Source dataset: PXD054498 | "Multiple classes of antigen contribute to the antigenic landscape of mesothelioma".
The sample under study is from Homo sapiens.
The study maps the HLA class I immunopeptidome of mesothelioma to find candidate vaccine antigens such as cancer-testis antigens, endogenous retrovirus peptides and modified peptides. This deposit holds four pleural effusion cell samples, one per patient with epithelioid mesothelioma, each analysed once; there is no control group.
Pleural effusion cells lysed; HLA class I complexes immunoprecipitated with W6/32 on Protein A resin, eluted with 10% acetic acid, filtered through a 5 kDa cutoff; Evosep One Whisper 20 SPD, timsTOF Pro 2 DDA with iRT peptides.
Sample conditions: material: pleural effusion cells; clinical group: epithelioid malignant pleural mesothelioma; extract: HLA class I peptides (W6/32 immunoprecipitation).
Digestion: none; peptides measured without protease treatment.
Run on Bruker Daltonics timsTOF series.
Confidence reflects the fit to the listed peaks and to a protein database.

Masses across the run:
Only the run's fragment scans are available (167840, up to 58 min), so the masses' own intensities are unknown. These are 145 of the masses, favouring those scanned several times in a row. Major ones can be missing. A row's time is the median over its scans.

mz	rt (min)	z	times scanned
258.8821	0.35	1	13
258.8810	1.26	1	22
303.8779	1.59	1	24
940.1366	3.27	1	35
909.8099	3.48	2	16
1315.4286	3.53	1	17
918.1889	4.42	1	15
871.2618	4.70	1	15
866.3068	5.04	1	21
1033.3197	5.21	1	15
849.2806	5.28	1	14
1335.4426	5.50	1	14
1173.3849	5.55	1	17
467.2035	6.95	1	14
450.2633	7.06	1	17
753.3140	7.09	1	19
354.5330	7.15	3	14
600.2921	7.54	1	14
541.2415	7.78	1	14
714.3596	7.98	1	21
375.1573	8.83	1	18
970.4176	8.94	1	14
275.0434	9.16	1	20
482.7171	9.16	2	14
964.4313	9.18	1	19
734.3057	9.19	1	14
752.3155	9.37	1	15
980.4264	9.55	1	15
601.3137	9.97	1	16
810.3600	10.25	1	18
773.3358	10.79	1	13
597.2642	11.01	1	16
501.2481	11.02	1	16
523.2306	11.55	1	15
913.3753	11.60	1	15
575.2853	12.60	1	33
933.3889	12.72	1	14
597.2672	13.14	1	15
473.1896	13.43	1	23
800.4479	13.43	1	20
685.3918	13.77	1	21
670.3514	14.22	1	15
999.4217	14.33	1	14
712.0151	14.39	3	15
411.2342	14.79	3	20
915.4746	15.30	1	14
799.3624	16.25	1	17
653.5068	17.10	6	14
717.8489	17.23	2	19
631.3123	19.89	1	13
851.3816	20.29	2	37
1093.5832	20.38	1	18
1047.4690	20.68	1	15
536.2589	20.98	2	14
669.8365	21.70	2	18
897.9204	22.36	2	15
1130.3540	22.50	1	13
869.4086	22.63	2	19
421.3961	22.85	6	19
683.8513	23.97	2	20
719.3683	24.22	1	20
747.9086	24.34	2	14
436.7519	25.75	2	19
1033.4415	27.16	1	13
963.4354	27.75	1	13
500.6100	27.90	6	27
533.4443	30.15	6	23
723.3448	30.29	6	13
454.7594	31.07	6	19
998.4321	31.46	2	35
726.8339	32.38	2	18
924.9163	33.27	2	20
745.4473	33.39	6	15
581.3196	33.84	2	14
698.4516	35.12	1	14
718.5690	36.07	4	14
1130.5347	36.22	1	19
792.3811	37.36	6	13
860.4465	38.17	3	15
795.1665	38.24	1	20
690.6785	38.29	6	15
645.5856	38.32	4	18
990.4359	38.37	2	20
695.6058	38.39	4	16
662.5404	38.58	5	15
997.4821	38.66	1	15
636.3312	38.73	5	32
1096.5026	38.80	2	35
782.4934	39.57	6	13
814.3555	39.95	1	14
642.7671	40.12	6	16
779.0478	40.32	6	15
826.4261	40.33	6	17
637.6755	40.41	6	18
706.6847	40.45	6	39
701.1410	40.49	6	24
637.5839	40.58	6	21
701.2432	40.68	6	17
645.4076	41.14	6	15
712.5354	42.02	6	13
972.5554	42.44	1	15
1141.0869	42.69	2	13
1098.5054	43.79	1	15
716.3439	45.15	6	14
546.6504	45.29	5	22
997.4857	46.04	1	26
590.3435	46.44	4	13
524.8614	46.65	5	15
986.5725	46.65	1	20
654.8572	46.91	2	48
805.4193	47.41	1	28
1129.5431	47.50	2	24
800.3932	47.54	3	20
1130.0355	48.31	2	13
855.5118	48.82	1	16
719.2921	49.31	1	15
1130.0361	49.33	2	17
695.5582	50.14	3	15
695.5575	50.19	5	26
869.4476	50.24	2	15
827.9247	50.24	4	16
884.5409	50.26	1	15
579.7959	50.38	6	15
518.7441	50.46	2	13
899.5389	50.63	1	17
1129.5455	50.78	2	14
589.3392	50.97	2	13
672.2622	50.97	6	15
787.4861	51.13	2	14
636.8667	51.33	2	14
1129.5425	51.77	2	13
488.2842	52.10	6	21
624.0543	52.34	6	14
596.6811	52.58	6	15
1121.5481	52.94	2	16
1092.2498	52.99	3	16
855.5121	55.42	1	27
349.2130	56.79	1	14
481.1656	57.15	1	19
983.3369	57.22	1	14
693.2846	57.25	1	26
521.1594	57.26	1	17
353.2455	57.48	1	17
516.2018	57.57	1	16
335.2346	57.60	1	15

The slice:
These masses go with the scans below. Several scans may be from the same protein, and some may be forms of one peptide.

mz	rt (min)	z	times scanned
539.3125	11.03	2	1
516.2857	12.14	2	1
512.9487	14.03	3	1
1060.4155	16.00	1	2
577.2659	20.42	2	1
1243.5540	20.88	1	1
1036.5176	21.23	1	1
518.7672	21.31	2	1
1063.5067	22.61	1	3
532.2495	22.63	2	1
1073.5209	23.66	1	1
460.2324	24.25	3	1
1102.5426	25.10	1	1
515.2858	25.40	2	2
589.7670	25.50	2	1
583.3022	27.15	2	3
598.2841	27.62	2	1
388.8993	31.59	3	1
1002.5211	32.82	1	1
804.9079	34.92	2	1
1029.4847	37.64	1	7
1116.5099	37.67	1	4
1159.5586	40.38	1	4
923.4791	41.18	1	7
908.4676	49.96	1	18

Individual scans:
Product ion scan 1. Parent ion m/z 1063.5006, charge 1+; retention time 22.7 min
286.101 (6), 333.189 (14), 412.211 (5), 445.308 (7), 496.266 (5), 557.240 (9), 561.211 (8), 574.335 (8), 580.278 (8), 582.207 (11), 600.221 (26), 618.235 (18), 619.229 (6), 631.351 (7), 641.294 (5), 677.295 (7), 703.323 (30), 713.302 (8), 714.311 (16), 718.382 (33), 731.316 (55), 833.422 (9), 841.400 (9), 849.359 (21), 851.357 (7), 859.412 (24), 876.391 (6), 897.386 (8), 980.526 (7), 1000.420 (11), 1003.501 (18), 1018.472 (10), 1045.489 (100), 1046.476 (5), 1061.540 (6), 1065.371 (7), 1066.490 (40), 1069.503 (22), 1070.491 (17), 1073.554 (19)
Fragment ions: precursor-H2O+ 1045.489, b_8+ 731.316, y_7+ 718.382, a_8+ 703.323, b_7-H2O+ 600.221, b_9+ 859.412, b_7+ 618.235, y_2+ 333.189, y_8+ 833.422, b_9-H2O+ 841.400, b_6+ 561.211, y_5+ 574.335, b_8-H2O+ 713.302, y_6+ 631.351, b_7+ iso1 619.229, precursor-NH3+ 1046.476
Best candidate: ETDSGAGLKW (prob. 99%)
From: DNA fragmentation factor subunit alpha (DFFA, O00273)

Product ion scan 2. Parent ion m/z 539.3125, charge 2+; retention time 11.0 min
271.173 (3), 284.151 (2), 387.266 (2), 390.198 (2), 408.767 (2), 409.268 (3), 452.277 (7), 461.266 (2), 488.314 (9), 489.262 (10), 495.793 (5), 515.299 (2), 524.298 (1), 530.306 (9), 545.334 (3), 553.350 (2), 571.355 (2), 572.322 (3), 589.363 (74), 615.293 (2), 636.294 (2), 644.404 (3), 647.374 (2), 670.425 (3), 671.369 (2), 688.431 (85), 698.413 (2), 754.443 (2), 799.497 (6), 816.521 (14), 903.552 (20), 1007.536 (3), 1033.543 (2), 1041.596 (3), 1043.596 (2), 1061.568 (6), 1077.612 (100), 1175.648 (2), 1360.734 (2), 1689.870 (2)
Fragment ions: precursor+ 1077.612, y_6+ 688.431, y_5+ 589.363, y_8+ 903.552, y_7+ 816.521, b_5+ 489.262, precursor-H2O++ 530.306, y_4+ 488.314, y_8++ 452.277, y_7-NH3+ 799.497, y_9++ 495.793, y_2-NH3+ 271.173, y_6-H2O+ 670.425, y_5-NH3+ 572.322, b_4+ 390.198, a_5+ 461.266, y_3+ 387.266, y_5-H2O+ 571.355, y_7++ 408.767
Best candidate: SSSKVTTVLR (prob. 99%)
From: Histone deacetylase complex subunit SAP130 (SAP130, Q9H0E3)

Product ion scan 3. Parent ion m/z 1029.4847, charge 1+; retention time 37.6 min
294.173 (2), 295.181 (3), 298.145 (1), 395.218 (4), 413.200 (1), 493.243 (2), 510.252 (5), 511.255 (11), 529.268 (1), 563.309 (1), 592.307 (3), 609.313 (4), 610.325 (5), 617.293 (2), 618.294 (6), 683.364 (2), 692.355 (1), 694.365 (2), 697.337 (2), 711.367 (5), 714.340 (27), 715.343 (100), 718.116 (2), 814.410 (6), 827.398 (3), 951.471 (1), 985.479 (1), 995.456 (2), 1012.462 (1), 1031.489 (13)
Fragment ions: y_6+ 714.340, b_5+ 510.252, y_5+ 617.293, b_4+ 413.200, precursor-NH3+ 1012.462, b_7-H2O+ 692.355
Best candidate: ESVPPVTDW (prob. 99%)
From: Basigin (BSG, P35613)

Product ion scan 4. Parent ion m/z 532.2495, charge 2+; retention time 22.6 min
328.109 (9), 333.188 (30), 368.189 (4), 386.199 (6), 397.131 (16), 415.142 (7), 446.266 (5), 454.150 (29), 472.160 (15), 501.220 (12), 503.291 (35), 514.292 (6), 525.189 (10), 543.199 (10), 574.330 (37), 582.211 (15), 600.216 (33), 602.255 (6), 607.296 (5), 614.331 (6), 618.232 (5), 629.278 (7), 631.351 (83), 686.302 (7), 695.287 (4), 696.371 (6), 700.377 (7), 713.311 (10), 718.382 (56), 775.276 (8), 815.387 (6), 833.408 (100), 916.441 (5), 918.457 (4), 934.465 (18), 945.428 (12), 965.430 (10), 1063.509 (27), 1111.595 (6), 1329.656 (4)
The same neutral mass as scan 1, at another charge and at about the same time. Shared peaks include scan 1's b_7+, y_2+, y_5+, y_6+, y_7+ and y_8+.
Fragment ions: y_8+ 833.408, y_6+ 631.351, y_7+ 718.382, y_5+ 574.330, y_4+ 503.291, b_7-H2O+ 600.216, y_2+ 333.188, precursor+ 1063.509, b_5-H2O+ 472.160, b_6-H2O+ 543.199, b_8-H2O+ 713.311, b_3-H2O+ 328.109, y_7-H2O+ 700.377, b_4-H2O+ 415.142, b_7+ 618.232, y_9-H2O+ 916.441
Best candidate: ETDSGAGLKW (prob. 99%)
From: DNA fragmentation factor subunit alpha (DFFA, O00273)

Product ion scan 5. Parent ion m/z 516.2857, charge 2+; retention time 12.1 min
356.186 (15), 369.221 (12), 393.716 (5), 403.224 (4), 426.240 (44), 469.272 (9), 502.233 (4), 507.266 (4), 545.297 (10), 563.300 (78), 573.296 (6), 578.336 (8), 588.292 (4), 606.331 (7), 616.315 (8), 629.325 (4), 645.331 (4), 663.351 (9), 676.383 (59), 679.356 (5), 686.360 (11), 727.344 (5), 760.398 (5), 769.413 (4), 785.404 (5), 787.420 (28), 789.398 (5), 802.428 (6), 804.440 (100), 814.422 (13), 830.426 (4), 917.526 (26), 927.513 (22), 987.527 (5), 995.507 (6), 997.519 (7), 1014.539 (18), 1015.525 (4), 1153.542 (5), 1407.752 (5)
Fragment ions: y_7+ 804.440, y_5+ 563.300, y_6+ 676.383, y_4+ 426.240, y_7-NH3+ 787.420, y_8+ 917.526, b_3+ 356.186, y_3+ 369.221, b_6+ 663.351, b_4+ 469.272, a_5+ 578.336, b_5+ 606.331, b_7+ 760.398
Best candidate: NIQLHGPPR (prob. 99%)
From: Basigin (BSG, P35613)

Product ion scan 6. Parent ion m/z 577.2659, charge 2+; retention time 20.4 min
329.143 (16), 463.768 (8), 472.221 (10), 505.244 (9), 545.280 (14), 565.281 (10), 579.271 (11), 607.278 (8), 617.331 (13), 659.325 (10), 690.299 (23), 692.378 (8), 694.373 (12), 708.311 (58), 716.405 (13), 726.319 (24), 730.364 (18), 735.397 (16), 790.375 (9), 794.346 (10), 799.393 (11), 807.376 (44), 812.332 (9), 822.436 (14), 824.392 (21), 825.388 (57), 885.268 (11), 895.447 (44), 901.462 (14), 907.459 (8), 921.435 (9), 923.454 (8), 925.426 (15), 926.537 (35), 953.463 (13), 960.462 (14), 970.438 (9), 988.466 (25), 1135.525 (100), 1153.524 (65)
Fragment ions: precursor+ 1153.524, b_6-H2O+ 708.311, b_7+ 825.388, y_7+ 895.447, b_7-H2O+ 807.376, b_8+ 988.466, b_6+ 726.319, y_6+ 824.392, y_2+ 329.143, a_8+ 960.462, y_4+ 565.281, b_8-H2O+ 970.438
Best candidate: EEAMKHVYF (prob. 99%)
From: Cyclin-dependent kinase 17 (CDK17, Q00537)

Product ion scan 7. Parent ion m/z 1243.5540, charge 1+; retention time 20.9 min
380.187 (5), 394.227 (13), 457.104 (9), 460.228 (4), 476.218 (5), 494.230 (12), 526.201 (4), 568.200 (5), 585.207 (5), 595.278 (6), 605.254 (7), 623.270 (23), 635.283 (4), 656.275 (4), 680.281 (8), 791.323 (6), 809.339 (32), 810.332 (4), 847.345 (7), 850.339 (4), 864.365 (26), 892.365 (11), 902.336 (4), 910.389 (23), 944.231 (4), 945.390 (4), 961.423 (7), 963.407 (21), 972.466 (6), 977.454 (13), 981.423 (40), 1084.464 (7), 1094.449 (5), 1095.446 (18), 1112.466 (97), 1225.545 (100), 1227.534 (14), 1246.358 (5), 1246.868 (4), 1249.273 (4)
Fragment ions: precursor-H2O+ 1225.545, b_10+ 1112.466, b_9+ 981.423, b_7+ 809.339, y_8+ 864.365, b_8+ 910.389, b_5+ 623.270, b_9-H2O+ 963.407, b_10-NH3+ 1095.446, y_9+ 977.454, b_4+ 494.230, b_8-H2O+ 892.365, b_6+ 680.281, y_8-NH3+ 847.345, a_10+ 1084.464, b_5-H2O+ 605.254, b_7-H2O+ 791.323, a_5+ 595.278, b_3+ 380.187, b_10-H2O+ 1094.449, b_7+ iso1 810.332
Best candidate: EHINEGETAML (prob. 99%)
From: Basigin (BSG, P35613)

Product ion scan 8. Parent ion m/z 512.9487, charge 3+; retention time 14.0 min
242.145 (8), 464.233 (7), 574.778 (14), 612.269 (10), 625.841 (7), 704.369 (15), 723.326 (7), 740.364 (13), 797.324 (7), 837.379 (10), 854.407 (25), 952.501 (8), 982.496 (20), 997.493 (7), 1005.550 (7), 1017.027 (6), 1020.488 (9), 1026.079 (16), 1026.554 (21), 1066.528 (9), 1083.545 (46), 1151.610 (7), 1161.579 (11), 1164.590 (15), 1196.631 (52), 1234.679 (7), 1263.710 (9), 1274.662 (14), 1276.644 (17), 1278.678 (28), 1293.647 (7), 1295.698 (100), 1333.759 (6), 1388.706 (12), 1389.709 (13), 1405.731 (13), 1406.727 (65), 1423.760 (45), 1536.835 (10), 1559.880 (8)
Fragment ions: y_11+ 1295.698, y_12-NH3+ 1406.727, y_10+ 1196.631, y_9+ 1083.545, y_12+ 1423.760, y_11-NH3+ 1278.678, y_7+ 854.407, y_8+ 982.496, b_12-NH3+ iso1 1389.709, b_12+ 1405.731, y_6+ 740.364, b_12-NH3+ 1388.706, y_5+ 612.269, precursor+ 1536.835, y_7-NH3+ 837.379, y_9-NH3+ 1066.528, b_2+ 242.145
Best candidate: LQVLTKNKDNHNL (prob. 99%)
From: mRNA-decapping enzyme 1A (DCP1A, Q9NPI6)

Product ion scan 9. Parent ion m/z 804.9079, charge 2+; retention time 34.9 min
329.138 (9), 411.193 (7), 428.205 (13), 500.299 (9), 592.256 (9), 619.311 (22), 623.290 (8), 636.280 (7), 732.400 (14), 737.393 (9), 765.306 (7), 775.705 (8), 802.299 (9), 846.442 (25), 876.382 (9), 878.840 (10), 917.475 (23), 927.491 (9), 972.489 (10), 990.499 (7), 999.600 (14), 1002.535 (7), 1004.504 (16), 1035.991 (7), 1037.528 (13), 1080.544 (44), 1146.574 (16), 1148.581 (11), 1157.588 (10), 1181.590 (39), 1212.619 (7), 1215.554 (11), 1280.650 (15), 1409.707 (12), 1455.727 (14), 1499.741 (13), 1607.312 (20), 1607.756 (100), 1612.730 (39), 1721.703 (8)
Fragment ions: y_9+ 1080.544, y_10+ 1181.590, y_7+ 846.442, y_8+ 917.475, y_5+ 619.311, b_10+ 1146.574, y_11+ 1280.650, y_6+ 732.400, b_4+ 428.205, y_12+ 1409.707, b_9-H2O+ 972.489, b_3+ 329.138, b_4-NH3+ 411.193, b_9+ 990.499
Best candidate: AQEVTYANLRPFEA (prob. 90%)
From: Vitamin K-dependent gamma-carboxylase (GGCX, P38435)

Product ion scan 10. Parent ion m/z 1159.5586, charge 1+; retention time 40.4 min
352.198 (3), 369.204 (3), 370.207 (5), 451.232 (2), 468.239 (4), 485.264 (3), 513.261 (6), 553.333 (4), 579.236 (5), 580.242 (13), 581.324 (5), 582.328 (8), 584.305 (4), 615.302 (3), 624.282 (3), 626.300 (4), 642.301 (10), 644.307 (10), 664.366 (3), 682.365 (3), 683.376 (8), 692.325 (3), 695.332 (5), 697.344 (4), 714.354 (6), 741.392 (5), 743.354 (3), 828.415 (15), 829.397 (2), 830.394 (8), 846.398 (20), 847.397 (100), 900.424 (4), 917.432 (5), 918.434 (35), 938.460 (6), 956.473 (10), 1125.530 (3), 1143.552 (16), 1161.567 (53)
Fragment ions: y_8+ 846.398, y_9+ 917.432, y_5+ 579.236, b_6+ 581.324, a_6+ 553.333, b_5+ 468.239, b_7-H2O+ 664.366, b_7+ 682.365, y_6+ 692.325
Best candidate: EIAPGLTGSEW (prob. 99%)
From: Activating molecule in BECN1-regulated autophagy protein 1 (AMBRA1, Q9C0C7)

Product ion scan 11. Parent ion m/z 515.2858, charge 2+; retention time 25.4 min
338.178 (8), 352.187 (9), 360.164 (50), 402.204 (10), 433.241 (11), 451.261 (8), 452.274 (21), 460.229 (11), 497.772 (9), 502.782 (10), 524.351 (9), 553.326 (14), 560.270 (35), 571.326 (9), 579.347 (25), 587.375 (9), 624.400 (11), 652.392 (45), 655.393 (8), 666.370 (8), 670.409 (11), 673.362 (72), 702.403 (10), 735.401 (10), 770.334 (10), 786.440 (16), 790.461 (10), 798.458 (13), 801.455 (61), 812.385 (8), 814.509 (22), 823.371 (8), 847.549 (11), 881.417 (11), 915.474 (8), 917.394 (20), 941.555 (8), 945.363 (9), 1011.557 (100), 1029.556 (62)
Fragment ions: y_6+ 673.362, precursor+ 1029.556, y_7+ 801.455, y_3+ 360.164, b_6-H2O+ 652.392, b_5-H2O+ 553.326, b_6+ 670.409, int LTVH 451.261, int TVH 338.178
Best candidate: EVKLTVHGF (prob. 99%)
From: Integrin alpha-4 (ITGA4, P13612)

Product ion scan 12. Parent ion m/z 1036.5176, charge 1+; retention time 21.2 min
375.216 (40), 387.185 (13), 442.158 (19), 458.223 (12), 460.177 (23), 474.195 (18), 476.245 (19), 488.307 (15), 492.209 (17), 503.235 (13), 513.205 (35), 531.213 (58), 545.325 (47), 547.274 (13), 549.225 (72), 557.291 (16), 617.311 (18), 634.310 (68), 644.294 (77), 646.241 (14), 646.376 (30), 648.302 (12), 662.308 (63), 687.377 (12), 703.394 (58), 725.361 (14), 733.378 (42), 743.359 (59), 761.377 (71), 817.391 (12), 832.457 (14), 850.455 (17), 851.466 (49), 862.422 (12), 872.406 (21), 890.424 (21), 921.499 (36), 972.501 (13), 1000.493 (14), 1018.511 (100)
Fragment ions: precursor-H2O+ 1018.511, b_7-H2O+ 644.294, b_6+ 549.225, b_8+ 761.377, a_7+ 634.310, b_7+ 662.308, b_8-H2O+ 743.359, b_6-H2O+ 531.213, y_7+ 703.394, y_5+ 545.325, a_8+ 733.378, y_3+ 375.216, y_9+ 921.499, y_6+ 646.376, b_9+ 890.424, b_9-H2O+ 872.406, b_5-H2O+ 474.195, y_8+ 850.455, b_5+ 492.209, y_4+ 488.307, y_8-H2O+ 832.457, a_9+ 862.422
Best candidate: DAFGTGIVEK (prob. 99%)
From: Excitatory amino acid transporter 3 (SLC1A1, P43005)

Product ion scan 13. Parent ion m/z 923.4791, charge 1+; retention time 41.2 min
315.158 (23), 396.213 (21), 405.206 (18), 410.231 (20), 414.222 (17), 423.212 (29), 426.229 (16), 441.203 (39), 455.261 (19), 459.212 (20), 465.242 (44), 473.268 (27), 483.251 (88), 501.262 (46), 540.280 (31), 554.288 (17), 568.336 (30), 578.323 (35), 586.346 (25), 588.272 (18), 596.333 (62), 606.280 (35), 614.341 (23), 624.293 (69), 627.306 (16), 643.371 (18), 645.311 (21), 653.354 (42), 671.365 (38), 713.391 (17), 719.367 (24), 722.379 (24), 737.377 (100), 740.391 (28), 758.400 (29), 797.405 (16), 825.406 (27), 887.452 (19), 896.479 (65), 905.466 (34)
Fragment ions: y_8+ 737.377, b_6-H2O+ 483.251, y_7+ 624.293, b_7-H2O+ 596.333, b_6+ 501.262, b_8-H2O+ 653.354, b_8+ 671.365, y_7-H2O+ 606.280, precursor-H2O+ 905.466, y_4+ 423.212, b_9+ 758.400, b_9-H2O+ 740.391, a_6+ 473.268, a_7+ 586.346, y_8-H2O+ 719.367, b_7+ 614.341, int IGGS 315.158, b_5-H2O+ 396.213, y_4-H2O+ 405.206, a_8+ 643.371, b_5+ 414.222
Best candidate: SVIGGSLGSF (prob. 99%)
From: Cyclin-dependent kinase 17 (CDK17, Q00537)

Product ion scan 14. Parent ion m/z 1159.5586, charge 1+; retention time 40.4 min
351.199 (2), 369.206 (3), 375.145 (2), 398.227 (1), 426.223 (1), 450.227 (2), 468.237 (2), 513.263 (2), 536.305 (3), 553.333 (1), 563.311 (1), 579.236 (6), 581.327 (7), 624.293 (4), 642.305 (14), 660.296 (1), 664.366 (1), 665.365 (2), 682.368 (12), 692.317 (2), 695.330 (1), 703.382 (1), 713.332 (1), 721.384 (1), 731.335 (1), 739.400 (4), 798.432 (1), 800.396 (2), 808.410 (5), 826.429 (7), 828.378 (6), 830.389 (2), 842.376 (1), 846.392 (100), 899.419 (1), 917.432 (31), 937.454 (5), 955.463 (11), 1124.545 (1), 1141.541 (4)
The same precursor as scan 10 and at about the same time. The peaks in common include that scan's b_5+, b_6+, b_7+, y_5+, y_6+, y_8+ and y_9+.
Fragment ions: y_8+ 846.392, y_9+ 917.432, b_7+ 682.368, b_10+ 955.463, b_6+ 581.327, b_9+ 826.429, y_5+ 579.236, y_8-H2O+ 828.378, b_9-H2O+ 808.410, b_10-H2O+ 937.454, precursor-H2O+ 1141.541, b_8+ 739.400, int PGLT 369.206, b_5+ 468.237, int TGSE 375.145, int PGLTGS 513.263, b_5-H2O+ 450.227, y_6+ 692.317, a_6+ 553.333, y_9-H2O+ 899.419, b_6-H2O+ 563.311, b_8-H2O+ 721.384, a_9+ 798.432, y_7-H2O+ 731.335, b_7-H2O+ 664.366
Best candidate: EIAPGLTGSEW (prob. 99%)
From: Activating molecule in BECN1-regulated autophagy protein 1 (AMBRA1, Q9C0C7)

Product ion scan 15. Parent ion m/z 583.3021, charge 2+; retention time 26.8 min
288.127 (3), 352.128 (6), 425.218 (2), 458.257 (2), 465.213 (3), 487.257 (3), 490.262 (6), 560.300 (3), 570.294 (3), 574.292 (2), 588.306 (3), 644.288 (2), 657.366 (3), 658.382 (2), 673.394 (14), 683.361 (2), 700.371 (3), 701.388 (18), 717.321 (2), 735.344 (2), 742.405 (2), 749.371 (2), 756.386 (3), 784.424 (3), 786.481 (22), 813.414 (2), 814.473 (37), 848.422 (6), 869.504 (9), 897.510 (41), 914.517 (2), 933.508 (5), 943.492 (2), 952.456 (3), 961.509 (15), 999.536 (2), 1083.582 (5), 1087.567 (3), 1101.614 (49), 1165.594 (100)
Fragment ions: precursor+ 1165.594, b_8-CH4SO+ 897.510, b_7+ 814.473, a_7+ 786.481, b_6+ 701.388, b_8+ 961.509, a_6+ 673.394, y_2+ 352.128, a_8+ 933.508, b_5+ 588.306, b_5-H2O+ 570.294, y_2-CH4SO+ 288.127, y_3+ 465.213, b_4+ 487.257, int DKTI 458.257, b_8-H2O+ 943.492, precursor-H2O++ 574.292
Best candidate: SRDKTIIM[Oxidation]W (prob. 99%)
From: Small ribosomal subunit protein RACK1 (RACK1, P63244)

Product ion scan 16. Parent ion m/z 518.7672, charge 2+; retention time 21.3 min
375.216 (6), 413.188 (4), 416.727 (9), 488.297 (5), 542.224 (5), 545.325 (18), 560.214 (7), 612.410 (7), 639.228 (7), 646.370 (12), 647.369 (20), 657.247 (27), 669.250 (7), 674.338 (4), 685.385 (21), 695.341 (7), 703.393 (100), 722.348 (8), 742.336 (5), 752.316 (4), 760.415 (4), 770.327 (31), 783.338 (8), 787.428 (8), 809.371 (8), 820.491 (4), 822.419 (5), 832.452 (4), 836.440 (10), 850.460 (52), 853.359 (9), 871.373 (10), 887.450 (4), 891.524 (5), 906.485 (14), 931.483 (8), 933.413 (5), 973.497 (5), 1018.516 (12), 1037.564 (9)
The same neutral mass as scan 12, at another charge and at about the same time. The peaks in common include that scan's y_3+, y_5+, y_6+, y_7+ and y_8+.
Fragment ions: y_7+ 703.393, y_8+ 850.460, y_7-H2O+ 685.385, y_5+ 545.325, y_6+ 646.370, y_8-H2O++ 416.727, y_3+ 375.216, y_8-H2O+ 832.452
Best candidate: DAFGTGIVEK (prob. 99%)
From: Excitatory amino acid transporter 3 (SLC1A1, P43005)

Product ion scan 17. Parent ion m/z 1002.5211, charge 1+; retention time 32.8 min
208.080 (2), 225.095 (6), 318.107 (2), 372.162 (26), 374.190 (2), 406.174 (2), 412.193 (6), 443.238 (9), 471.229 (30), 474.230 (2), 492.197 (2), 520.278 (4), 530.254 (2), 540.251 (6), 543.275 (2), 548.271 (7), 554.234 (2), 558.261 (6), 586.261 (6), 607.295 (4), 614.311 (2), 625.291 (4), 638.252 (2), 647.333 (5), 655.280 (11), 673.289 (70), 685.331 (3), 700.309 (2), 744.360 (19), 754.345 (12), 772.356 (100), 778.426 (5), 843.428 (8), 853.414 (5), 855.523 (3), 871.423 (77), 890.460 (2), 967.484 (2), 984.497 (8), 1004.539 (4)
Fragment ions: b_7+ 772.356, b_8+ 871.423, b_6+ 673.289, b_4+ 471.229, b_3+ 372.162, a_7+ 744.360, b_7-H2O+ 754.345, b_6-H2O+ 655.280, a_4+ 443.238, precursor-H2O+ 984.497, a_8+ 843.428, b_5+ 558.261, b_5-H2O+ 540.251, b_2+ 225.095, y_7+ 778.426, b_8-H2O+ 853.414
Best candidate: SHFVSDVVI (prob. 99%)
From: Small ribosomal subunit protein RACK1 (RACK1, P63244)

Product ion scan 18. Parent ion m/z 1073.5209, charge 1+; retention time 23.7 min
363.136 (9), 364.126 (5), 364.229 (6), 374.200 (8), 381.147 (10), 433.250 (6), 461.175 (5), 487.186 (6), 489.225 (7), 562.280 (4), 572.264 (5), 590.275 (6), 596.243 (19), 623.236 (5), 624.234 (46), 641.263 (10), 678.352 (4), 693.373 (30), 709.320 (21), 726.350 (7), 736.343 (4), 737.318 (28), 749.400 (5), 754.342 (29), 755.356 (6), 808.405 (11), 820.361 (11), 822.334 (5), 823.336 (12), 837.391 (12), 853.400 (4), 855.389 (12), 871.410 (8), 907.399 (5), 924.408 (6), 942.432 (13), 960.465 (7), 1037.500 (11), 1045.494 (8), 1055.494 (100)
Fragment ions: precursor-H2O+ 1055.494, b_5-NH3+ 624.234, y_6+ 693.373, b_6+ 754.342, b_6-NH3+ 737.318, b_8+ 942.432, b_7+ 855.389, b_7-H2O+ 837.391, y_7+ 808.405, b_3+ 381.147, b_5+ 641.263, int PYI 374.200, int DPYI 489.225, a_6+ 726.350, b_6+ iso1 755.356, b_8-H2O+ 924.408, b_4-NH3+ 461.175, b_6-H2O+ 736.343, int PYITS 562.280
Best candidate: QHDPYITSI (prob. 99%)
From: mRNA-decapping enzyme 1A (DCP1A, Q9NPI6)

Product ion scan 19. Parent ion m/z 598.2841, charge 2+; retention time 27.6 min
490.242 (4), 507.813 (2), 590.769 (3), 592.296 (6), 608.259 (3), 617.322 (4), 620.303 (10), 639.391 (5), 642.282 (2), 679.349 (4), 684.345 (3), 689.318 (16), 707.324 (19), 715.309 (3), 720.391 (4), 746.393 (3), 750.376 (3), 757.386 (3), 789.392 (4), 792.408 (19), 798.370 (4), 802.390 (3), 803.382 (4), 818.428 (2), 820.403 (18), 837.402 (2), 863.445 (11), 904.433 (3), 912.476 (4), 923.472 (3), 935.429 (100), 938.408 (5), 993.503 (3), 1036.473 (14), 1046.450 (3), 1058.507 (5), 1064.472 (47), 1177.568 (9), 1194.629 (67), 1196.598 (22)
Fragment ions: no assignments
Best candidate: no confident match

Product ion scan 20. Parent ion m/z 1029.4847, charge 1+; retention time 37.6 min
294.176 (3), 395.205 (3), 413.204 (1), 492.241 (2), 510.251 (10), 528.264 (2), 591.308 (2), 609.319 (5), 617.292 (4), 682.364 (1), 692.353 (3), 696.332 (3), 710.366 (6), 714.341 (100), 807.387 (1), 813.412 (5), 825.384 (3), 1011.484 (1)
The same precursor as scan 3 and at about the same time. Recurring here: scan 3's b_4+, b_5+, y_5+ and y_6+.
Fragment ions: y_6+ 714.341, b_5+ 510.251, b_7+ 710.366, b_6+ 609.319, y_7+ 813.412, y_5+ 617.292, int VPP 294.176, b_7-H2O+ 692.353, b_8+ 825.384, y_6-H2O+ 696.332, b_6-H2O+ 591.308, b_5-H2O+ 492.241, precursor-H2O+ 1011.484, b_4+ 413.204, a_7+ 682.364, b_8-H2O+ 807.387
Best candidate: ESVPPVTDW (prob. 99%)
From: Basigin (BSG, P35613)

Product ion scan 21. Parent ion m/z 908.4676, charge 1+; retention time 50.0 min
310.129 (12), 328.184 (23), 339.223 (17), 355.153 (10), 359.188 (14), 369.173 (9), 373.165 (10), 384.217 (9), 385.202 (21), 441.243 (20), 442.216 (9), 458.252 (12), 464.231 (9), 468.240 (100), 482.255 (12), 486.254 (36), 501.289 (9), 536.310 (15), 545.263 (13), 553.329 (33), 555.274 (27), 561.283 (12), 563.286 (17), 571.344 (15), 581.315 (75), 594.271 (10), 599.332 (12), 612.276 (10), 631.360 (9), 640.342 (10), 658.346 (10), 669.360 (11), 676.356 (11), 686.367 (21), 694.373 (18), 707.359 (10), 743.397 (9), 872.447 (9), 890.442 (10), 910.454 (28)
Fragment ions: b_5-H2O+ 468.240, b_6-H2O+ 581.315, b_5+ 486.254, b_3+ 328.184, b_7+ 686.367, b_4+ 385.202, y_7+ 694.373, y_6-H2O+ 563.286, a_6+ 571.344, int GTLS 359.188, a_5+ 458.252, y_3+ 310.129, b_6+ 599.332, y_7-H2O+ 676.356, precursor-H2O+ 890.442, b_8+ 743.397
Best candidate: DVIGTLSGF (prob. 99%)
From: Magnesium transporter NIPA2 (NIPA2, Q8N8Q9)

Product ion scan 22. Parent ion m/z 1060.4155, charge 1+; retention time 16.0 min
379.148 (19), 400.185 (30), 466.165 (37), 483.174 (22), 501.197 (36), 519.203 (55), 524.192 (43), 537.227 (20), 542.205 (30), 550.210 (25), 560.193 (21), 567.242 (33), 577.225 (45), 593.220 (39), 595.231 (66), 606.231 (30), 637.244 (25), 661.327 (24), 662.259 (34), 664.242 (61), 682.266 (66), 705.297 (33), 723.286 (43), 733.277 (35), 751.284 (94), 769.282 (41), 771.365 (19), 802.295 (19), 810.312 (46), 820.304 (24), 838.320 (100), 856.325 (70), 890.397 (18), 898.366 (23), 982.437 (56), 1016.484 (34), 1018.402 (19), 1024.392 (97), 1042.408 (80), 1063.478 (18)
Fragment ions: b_9-H2O+ 838.320, b_8-H2O+ 751.284, precursor-H2O+ 1042.408, b_9+ 856.325, b_6+ 595.231, b_7+ 682.266, b_7-H2O+ 664.242, y_5-H2O+ 519.203, y_8+ 810.312, b_6-H2O+ 577.225, b_5+ 524.192, y_7+ 723.286, b_8+ 769.282, a_6+ 567.242, y_7-H2O+ 705.297, y_5+ 537.227, y_3+ 379.148
Best candidate: YSSGEASSSW (prob. 99%)
From: Activating molecule in BECN1-regulated autophagy protein 1 (AMBRA1, Q9C0C7)

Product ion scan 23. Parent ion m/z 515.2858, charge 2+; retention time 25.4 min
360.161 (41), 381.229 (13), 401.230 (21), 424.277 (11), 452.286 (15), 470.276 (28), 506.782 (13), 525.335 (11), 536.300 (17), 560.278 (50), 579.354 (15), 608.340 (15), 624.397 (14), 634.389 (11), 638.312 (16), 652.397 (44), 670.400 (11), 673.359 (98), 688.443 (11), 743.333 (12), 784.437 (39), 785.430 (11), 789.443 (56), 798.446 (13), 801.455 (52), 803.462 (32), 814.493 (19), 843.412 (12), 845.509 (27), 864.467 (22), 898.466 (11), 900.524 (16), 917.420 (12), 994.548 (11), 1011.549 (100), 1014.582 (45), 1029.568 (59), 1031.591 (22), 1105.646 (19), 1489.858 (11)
Same precursor as scan 11 and at about the same time. The peaks in common include scan 11's b_6+, y_3+, y_6+ and y_7+.
Fragment ions: y_6+ 673.359, precursor+ 1029.568, b_7-H2O+ 789.443, y_7+ 801.455, y_5+ 560.278, b_6-H2O+ 652.397, y_3+ 360.161, y_7-NH3+ 784.437, b_8+ 864.467, y_7++ 401.230, y_8+ 900.524, b_4-H2O+ 452.286, precursor-NH3++ 506.782, y_7-NH3+ iso1 785.430, b_6+ 670.400
Best candidate: EVKLTVHGF (prob. 99%)
From: Integrin alpha-4 (ITGA4, P13612)

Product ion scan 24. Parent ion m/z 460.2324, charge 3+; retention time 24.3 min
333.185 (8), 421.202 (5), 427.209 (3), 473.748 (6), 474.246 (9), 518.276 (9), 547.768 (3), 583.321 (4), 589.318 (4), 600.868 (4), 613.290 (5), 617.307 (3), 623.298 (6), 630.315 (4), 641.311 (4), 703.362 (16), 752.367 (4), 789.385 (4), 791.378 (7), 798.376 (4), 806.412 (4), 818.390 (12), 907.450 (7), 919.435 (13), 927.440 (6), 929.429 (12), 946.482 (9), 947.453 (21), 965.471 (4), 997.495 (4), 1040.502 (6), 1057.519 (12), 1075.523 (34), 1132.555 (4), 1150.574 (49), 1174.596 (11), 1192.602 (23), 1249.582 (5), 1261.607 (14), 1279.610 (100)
Fragment ions: y_9+ 1279.610, y_8+ 1150.574, y_9-H2O+ 1261.607, b_9+ 1174.596, y_7++ 518.276, y_2+ 333.185, y_6+ 907.450, y_5+ 806.412, y_5-NH3+ 789.385, y_8-H2O+ 1132.555, y_9+++ 427.209
Best candidate: VEDKTRWMKW (prob. 99%)
From: Activating molecule in BECN1-regulated autophagy protein 1 (AMBRA1, Q9C0C7)

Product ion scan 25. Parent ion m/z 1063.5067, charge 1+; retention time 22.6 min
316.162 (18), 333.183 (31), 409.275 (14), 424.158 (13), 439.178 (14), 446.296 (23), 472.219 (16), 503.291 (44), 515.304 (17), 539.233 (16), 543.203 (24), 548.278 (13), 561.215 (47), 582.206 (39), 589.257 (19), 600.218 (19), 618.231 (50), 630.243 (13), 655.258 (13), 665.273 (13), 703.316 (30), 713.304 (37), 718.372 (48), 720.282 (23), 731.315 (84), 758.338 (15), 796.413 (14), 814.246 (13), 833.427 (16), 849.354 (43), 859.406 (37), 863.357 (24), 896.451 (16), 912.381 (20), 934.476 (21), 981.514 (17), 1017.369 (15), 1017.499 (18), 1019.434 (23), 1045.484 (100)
Same precursor as scan 1 and at about the same time. Recurring here: that scan's b_6+, b_7+, b_8+, b_9+, y_2+, y_7+ and y_8+.
Fragment ions: precursor-H2O+ 1045.484, b_8+ 731.315, b_7+ 618.231, y_7+ 718.372, b_6+ 561.215, y_4+ 503.291, b_9+ 859.406, b_8-H2O+ 713.304, y_2+ 333.183, a_8+ 703.316, b_6-H2O+ 543.203, y_9+ 934.476, b_7-H2O+ 600.218, y_8+ 833.427
Best candidate: ETDSGAGLKW (prob. 99%)
From: DNA fragmentation factor subunit alpha (DFFA, O00273)

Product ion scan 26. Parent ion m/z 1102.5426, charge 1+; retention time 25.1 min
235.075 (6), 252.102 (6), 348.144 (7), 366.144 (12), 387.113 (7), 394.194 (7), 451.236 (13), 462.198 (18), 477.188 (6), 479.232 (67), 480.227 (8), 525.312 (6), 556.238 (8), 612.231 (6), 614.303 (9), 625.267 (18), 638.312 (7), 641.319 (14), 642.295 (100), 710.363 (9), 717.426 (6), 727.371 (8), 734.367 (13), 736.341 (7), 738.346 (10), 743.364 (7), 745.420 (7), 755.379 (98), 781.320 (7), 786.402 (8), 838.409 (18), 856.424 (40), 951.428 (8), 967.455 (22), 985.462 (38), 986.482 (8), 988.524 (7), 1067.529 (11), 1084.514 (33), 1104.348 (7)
Fragment ions: b_5+ 642.295, b_6+ 755.379, b_4+ 479.232, b_7+ 856.424, b_8+ 985.462, precursor-H2O+ 1084.514, b_8-H2O+ 967.455, b_5-NH3+ 625.267, b_7-H2O+ 838.409, b_4-NH3+ 462.198, a_4+ 451.236, b_3+ 366.144, b_6-NH3+ 738.346, a_5+ 614.303, b_8+ iso1 986.482, b_4+ iso1 480.227, b_2+ 252.102
Best candidate: NHNIYITEV (prob. 99%)
From: Activating molecule in BECN1-regulated autophagy protein 1 (AMBRA1, Q9C0C7)

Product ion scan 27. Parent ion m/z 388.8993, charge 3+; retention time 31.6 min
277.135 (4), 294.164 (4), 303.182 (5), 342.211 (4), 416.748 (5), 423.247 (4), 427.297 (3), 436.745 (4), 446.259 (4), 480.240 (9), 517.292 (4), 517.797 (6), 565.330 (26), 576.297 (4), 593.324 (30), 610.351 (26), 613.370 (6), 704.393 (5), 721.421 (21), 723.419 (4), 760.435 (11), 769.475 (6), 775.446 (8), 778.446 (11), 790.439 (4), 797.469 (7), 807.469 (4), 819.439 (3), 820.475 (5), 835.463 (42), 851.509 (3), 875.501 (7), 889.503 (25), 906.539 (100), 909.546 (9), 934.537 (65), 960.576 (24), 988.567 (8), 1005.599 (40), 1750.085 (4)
Fragment ions: a_8+ 906.539, b_8+ 934.537, b_7+ 835.463, b_4+ 593.324, a_4+ 565.330, b_5+ 721.421, b_6-H2O+ 760.435, b_6+ 778.446, b_3+ 480.240, b_5-NH3+ 704.393, b_4-NH3+ 576.297, a_7+ 807.469, b_2+ 294.164, b_9++ 517.292, b_2-NH3+ 277.135, int KGGV 342.211
Best candidate: HRWLKGGVVL (prob. 99%)
From: Basigin (BSG, P35613)

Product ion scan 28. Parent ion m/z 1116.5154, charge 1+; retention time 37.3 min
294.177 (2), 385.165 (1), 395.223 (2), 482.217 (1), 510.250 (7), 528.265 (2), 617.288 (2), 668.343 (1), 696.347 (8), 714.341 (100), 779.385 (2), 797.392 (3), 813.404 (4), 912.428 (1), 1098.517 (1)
Against scan 20, the neutral mass is about 87.03 Da heavier. Recurring here: that scan's y_5+, y_6+ and y_7+. Shifted by that mass: that scan's b_6+ to 696.347 (b_7+ here), b_7+ to 797.392 (b_8+ here), b_8+ to 912.428 (b_9+ here).
Fragment ions: y_6+ 714.341, b_7+ 696.347, int PPVTD 510.250, y_7+ 813.404, b_8+ 797.392, y_5+ 617.288, int PPVT 395.223, b_8-H2O+ 779.385, int VPP 294.177, precursor-H2O+ 1098.517, b_9+ 912.428, b_5-H2O+ 482.217
Best candidate: SESVPPVTDW (prob. 99%)
From: Basigin (BSG, P35613)

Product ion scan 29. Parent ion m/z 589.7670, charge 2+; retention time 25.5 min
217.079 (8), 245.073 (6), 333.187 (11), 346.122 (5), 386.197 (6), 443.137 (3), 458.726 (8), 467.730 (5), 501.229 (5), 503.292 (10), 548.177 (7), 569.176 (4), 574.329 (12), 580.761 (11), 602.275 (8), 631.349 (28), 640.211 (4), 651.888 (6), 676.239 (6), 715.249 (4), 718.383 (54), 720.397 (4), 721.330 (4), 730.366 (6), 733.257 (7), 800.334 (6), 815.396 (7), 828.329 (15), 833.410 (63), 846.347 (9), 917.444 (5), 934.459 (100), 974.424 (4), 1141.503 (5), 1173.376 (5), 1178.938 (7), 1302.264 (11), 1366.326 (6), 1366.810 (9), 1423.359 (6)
Compared with scan 25, this peptide measures about 115.02 Da heavier. Shared peaks include that scan's y_2+, y_4+, y_7+, y_8+ and y_9+. Shifted by that mass: scan 25's b_6+ to 676.239 (b_7+ here), b_7+ to 733.257 (b_8+ here), b_8+ to 846.347 (b_9+ here), b_9+ to 974.424 (b_10+ here).
Fragment ions: y_9+ 934.459, y_8+ 833.410, y_7+ 718.383, y_6+ 631.349, b_9-H2O+ 828.329, y_5+ 574.329, y_2+ 333.187, precursor-H2O++ 580.761, y_4+ 503.292, b_9+ 846.347, a_2+ 217.079, y_9-H2O++ 458.726, b_8+ 733.257, y_8-H2O+ 815.396, b_5+ 548.177, b_2+ 245.073, b_7+ 676.239, b_3+ 346.122, y_9-NH3+ 917.444, y_9++ 467.730, b_10+ 974.424, b_8-H2O+ 715.249, b_4-H2O+ 443.137
Best candidate: DETDSGAGLKW (prob. 99%)
From: DNA fragmentation factor subunit alpha (DFFA, O00273)

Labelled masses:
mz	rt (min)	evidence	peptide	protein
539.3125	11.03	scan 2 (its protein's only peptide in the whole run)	SSSKVTTVLR	SAP130 (rests on one peptide)
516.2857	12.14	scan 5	NIQLHGPPR	BSG
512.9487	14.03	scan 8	LQVLTKNKDNHNL	DCP1A
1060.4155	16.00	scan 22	YSSGEASSSW	AMBRA1
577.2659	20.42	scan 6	EEAMKHVYF	CDK17
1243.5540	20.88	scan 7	EHINEGETAML	BSG
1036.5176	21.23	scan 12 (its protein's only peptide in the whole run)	DAFGTGIVEK	SLC1A1 (rests on one peptide)
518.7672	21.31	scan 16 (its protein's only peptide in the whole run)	DAFGTGIVEK	SLC1A1 (rests on one peptide)
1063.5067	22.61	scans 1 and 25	ETDSGAGLKW	DFFA
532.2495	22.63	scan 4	ETDSGAGLKW	DFFA
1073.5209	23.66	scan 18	QHDPYITSI	DCP1A
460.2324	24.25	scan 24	VEDKTRWMKW	AMBRA1
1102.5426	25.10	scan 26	NHNIYITEV	AMBRA1
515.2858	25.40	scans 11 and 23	EVKLTVHGF	ITGA4
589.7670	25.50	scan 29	DETDSGAGLKW	DFFA
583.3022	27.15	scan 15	SRDKTIIM[Oxidation]W	RACK1
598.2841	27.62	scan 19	unlabelled	-
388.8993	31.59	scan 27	HRWLKGGVVL	BSG
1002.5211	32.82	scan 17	SHFVSDVVI	RACK1
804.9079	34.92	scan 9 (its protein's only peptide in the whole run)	AQEVTYANLRPFEA	GGCX (rests on one peptide)
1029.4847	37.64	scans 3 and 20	ESVPPVTDW	BSG
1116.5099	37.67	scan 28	SESVPPVTDW	BSG
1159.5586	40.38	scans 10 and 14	EIAPGLTGSEW	AMBRA1
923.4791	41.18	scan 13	SVIGGSLGSF	CDK17
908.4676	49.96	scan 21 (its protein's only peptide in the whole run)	DVIGTLSGF	NIPA2 (rests on one peptide)

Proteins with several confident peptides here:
- Scans 1, 4, 25 and 29: 2 peptides of DNA fragmentation factor subunit alpha (DFFA, O00273). These scans cover residues 114-124 of its 331 residues.
- Scans 3, 5, 7, 20, 27 and 28: 5 peptides of Basigin (BSG, P35613). These scans cover residues 169-178, 214-222, 230-240 and 244-253 of its 385 residues.
- Scans 6 and 13: 2 peptides of Cyclin-dependent kinase 17 (CDK17, Q00537). These scans cover residues 75-84 and 465-473 of its 523 residues.
- Scans 8 and 18: 2 peptides of mRNA-decapping enzyme 1A (DCP1A, Q9NPI6). These scans cover residues 18-26 and 570-582 of its 582 residues.
- Scans 10, 14, 22, 24 and 26: 4 peptides of Activating molecule in BECN1-regulated autophagy protein 1 (AMBRA1, Q9C0C7). These scans cover residues 33-42, 74-82, 409-419 and 591-600 of its 1298 residues.
- Scans 15 and 17: 2 peptides of Small ribosomal subunit protein RACK1 (RACK1, P63244). These scans cover residues 35-43 and 63-71 of its 317 residues.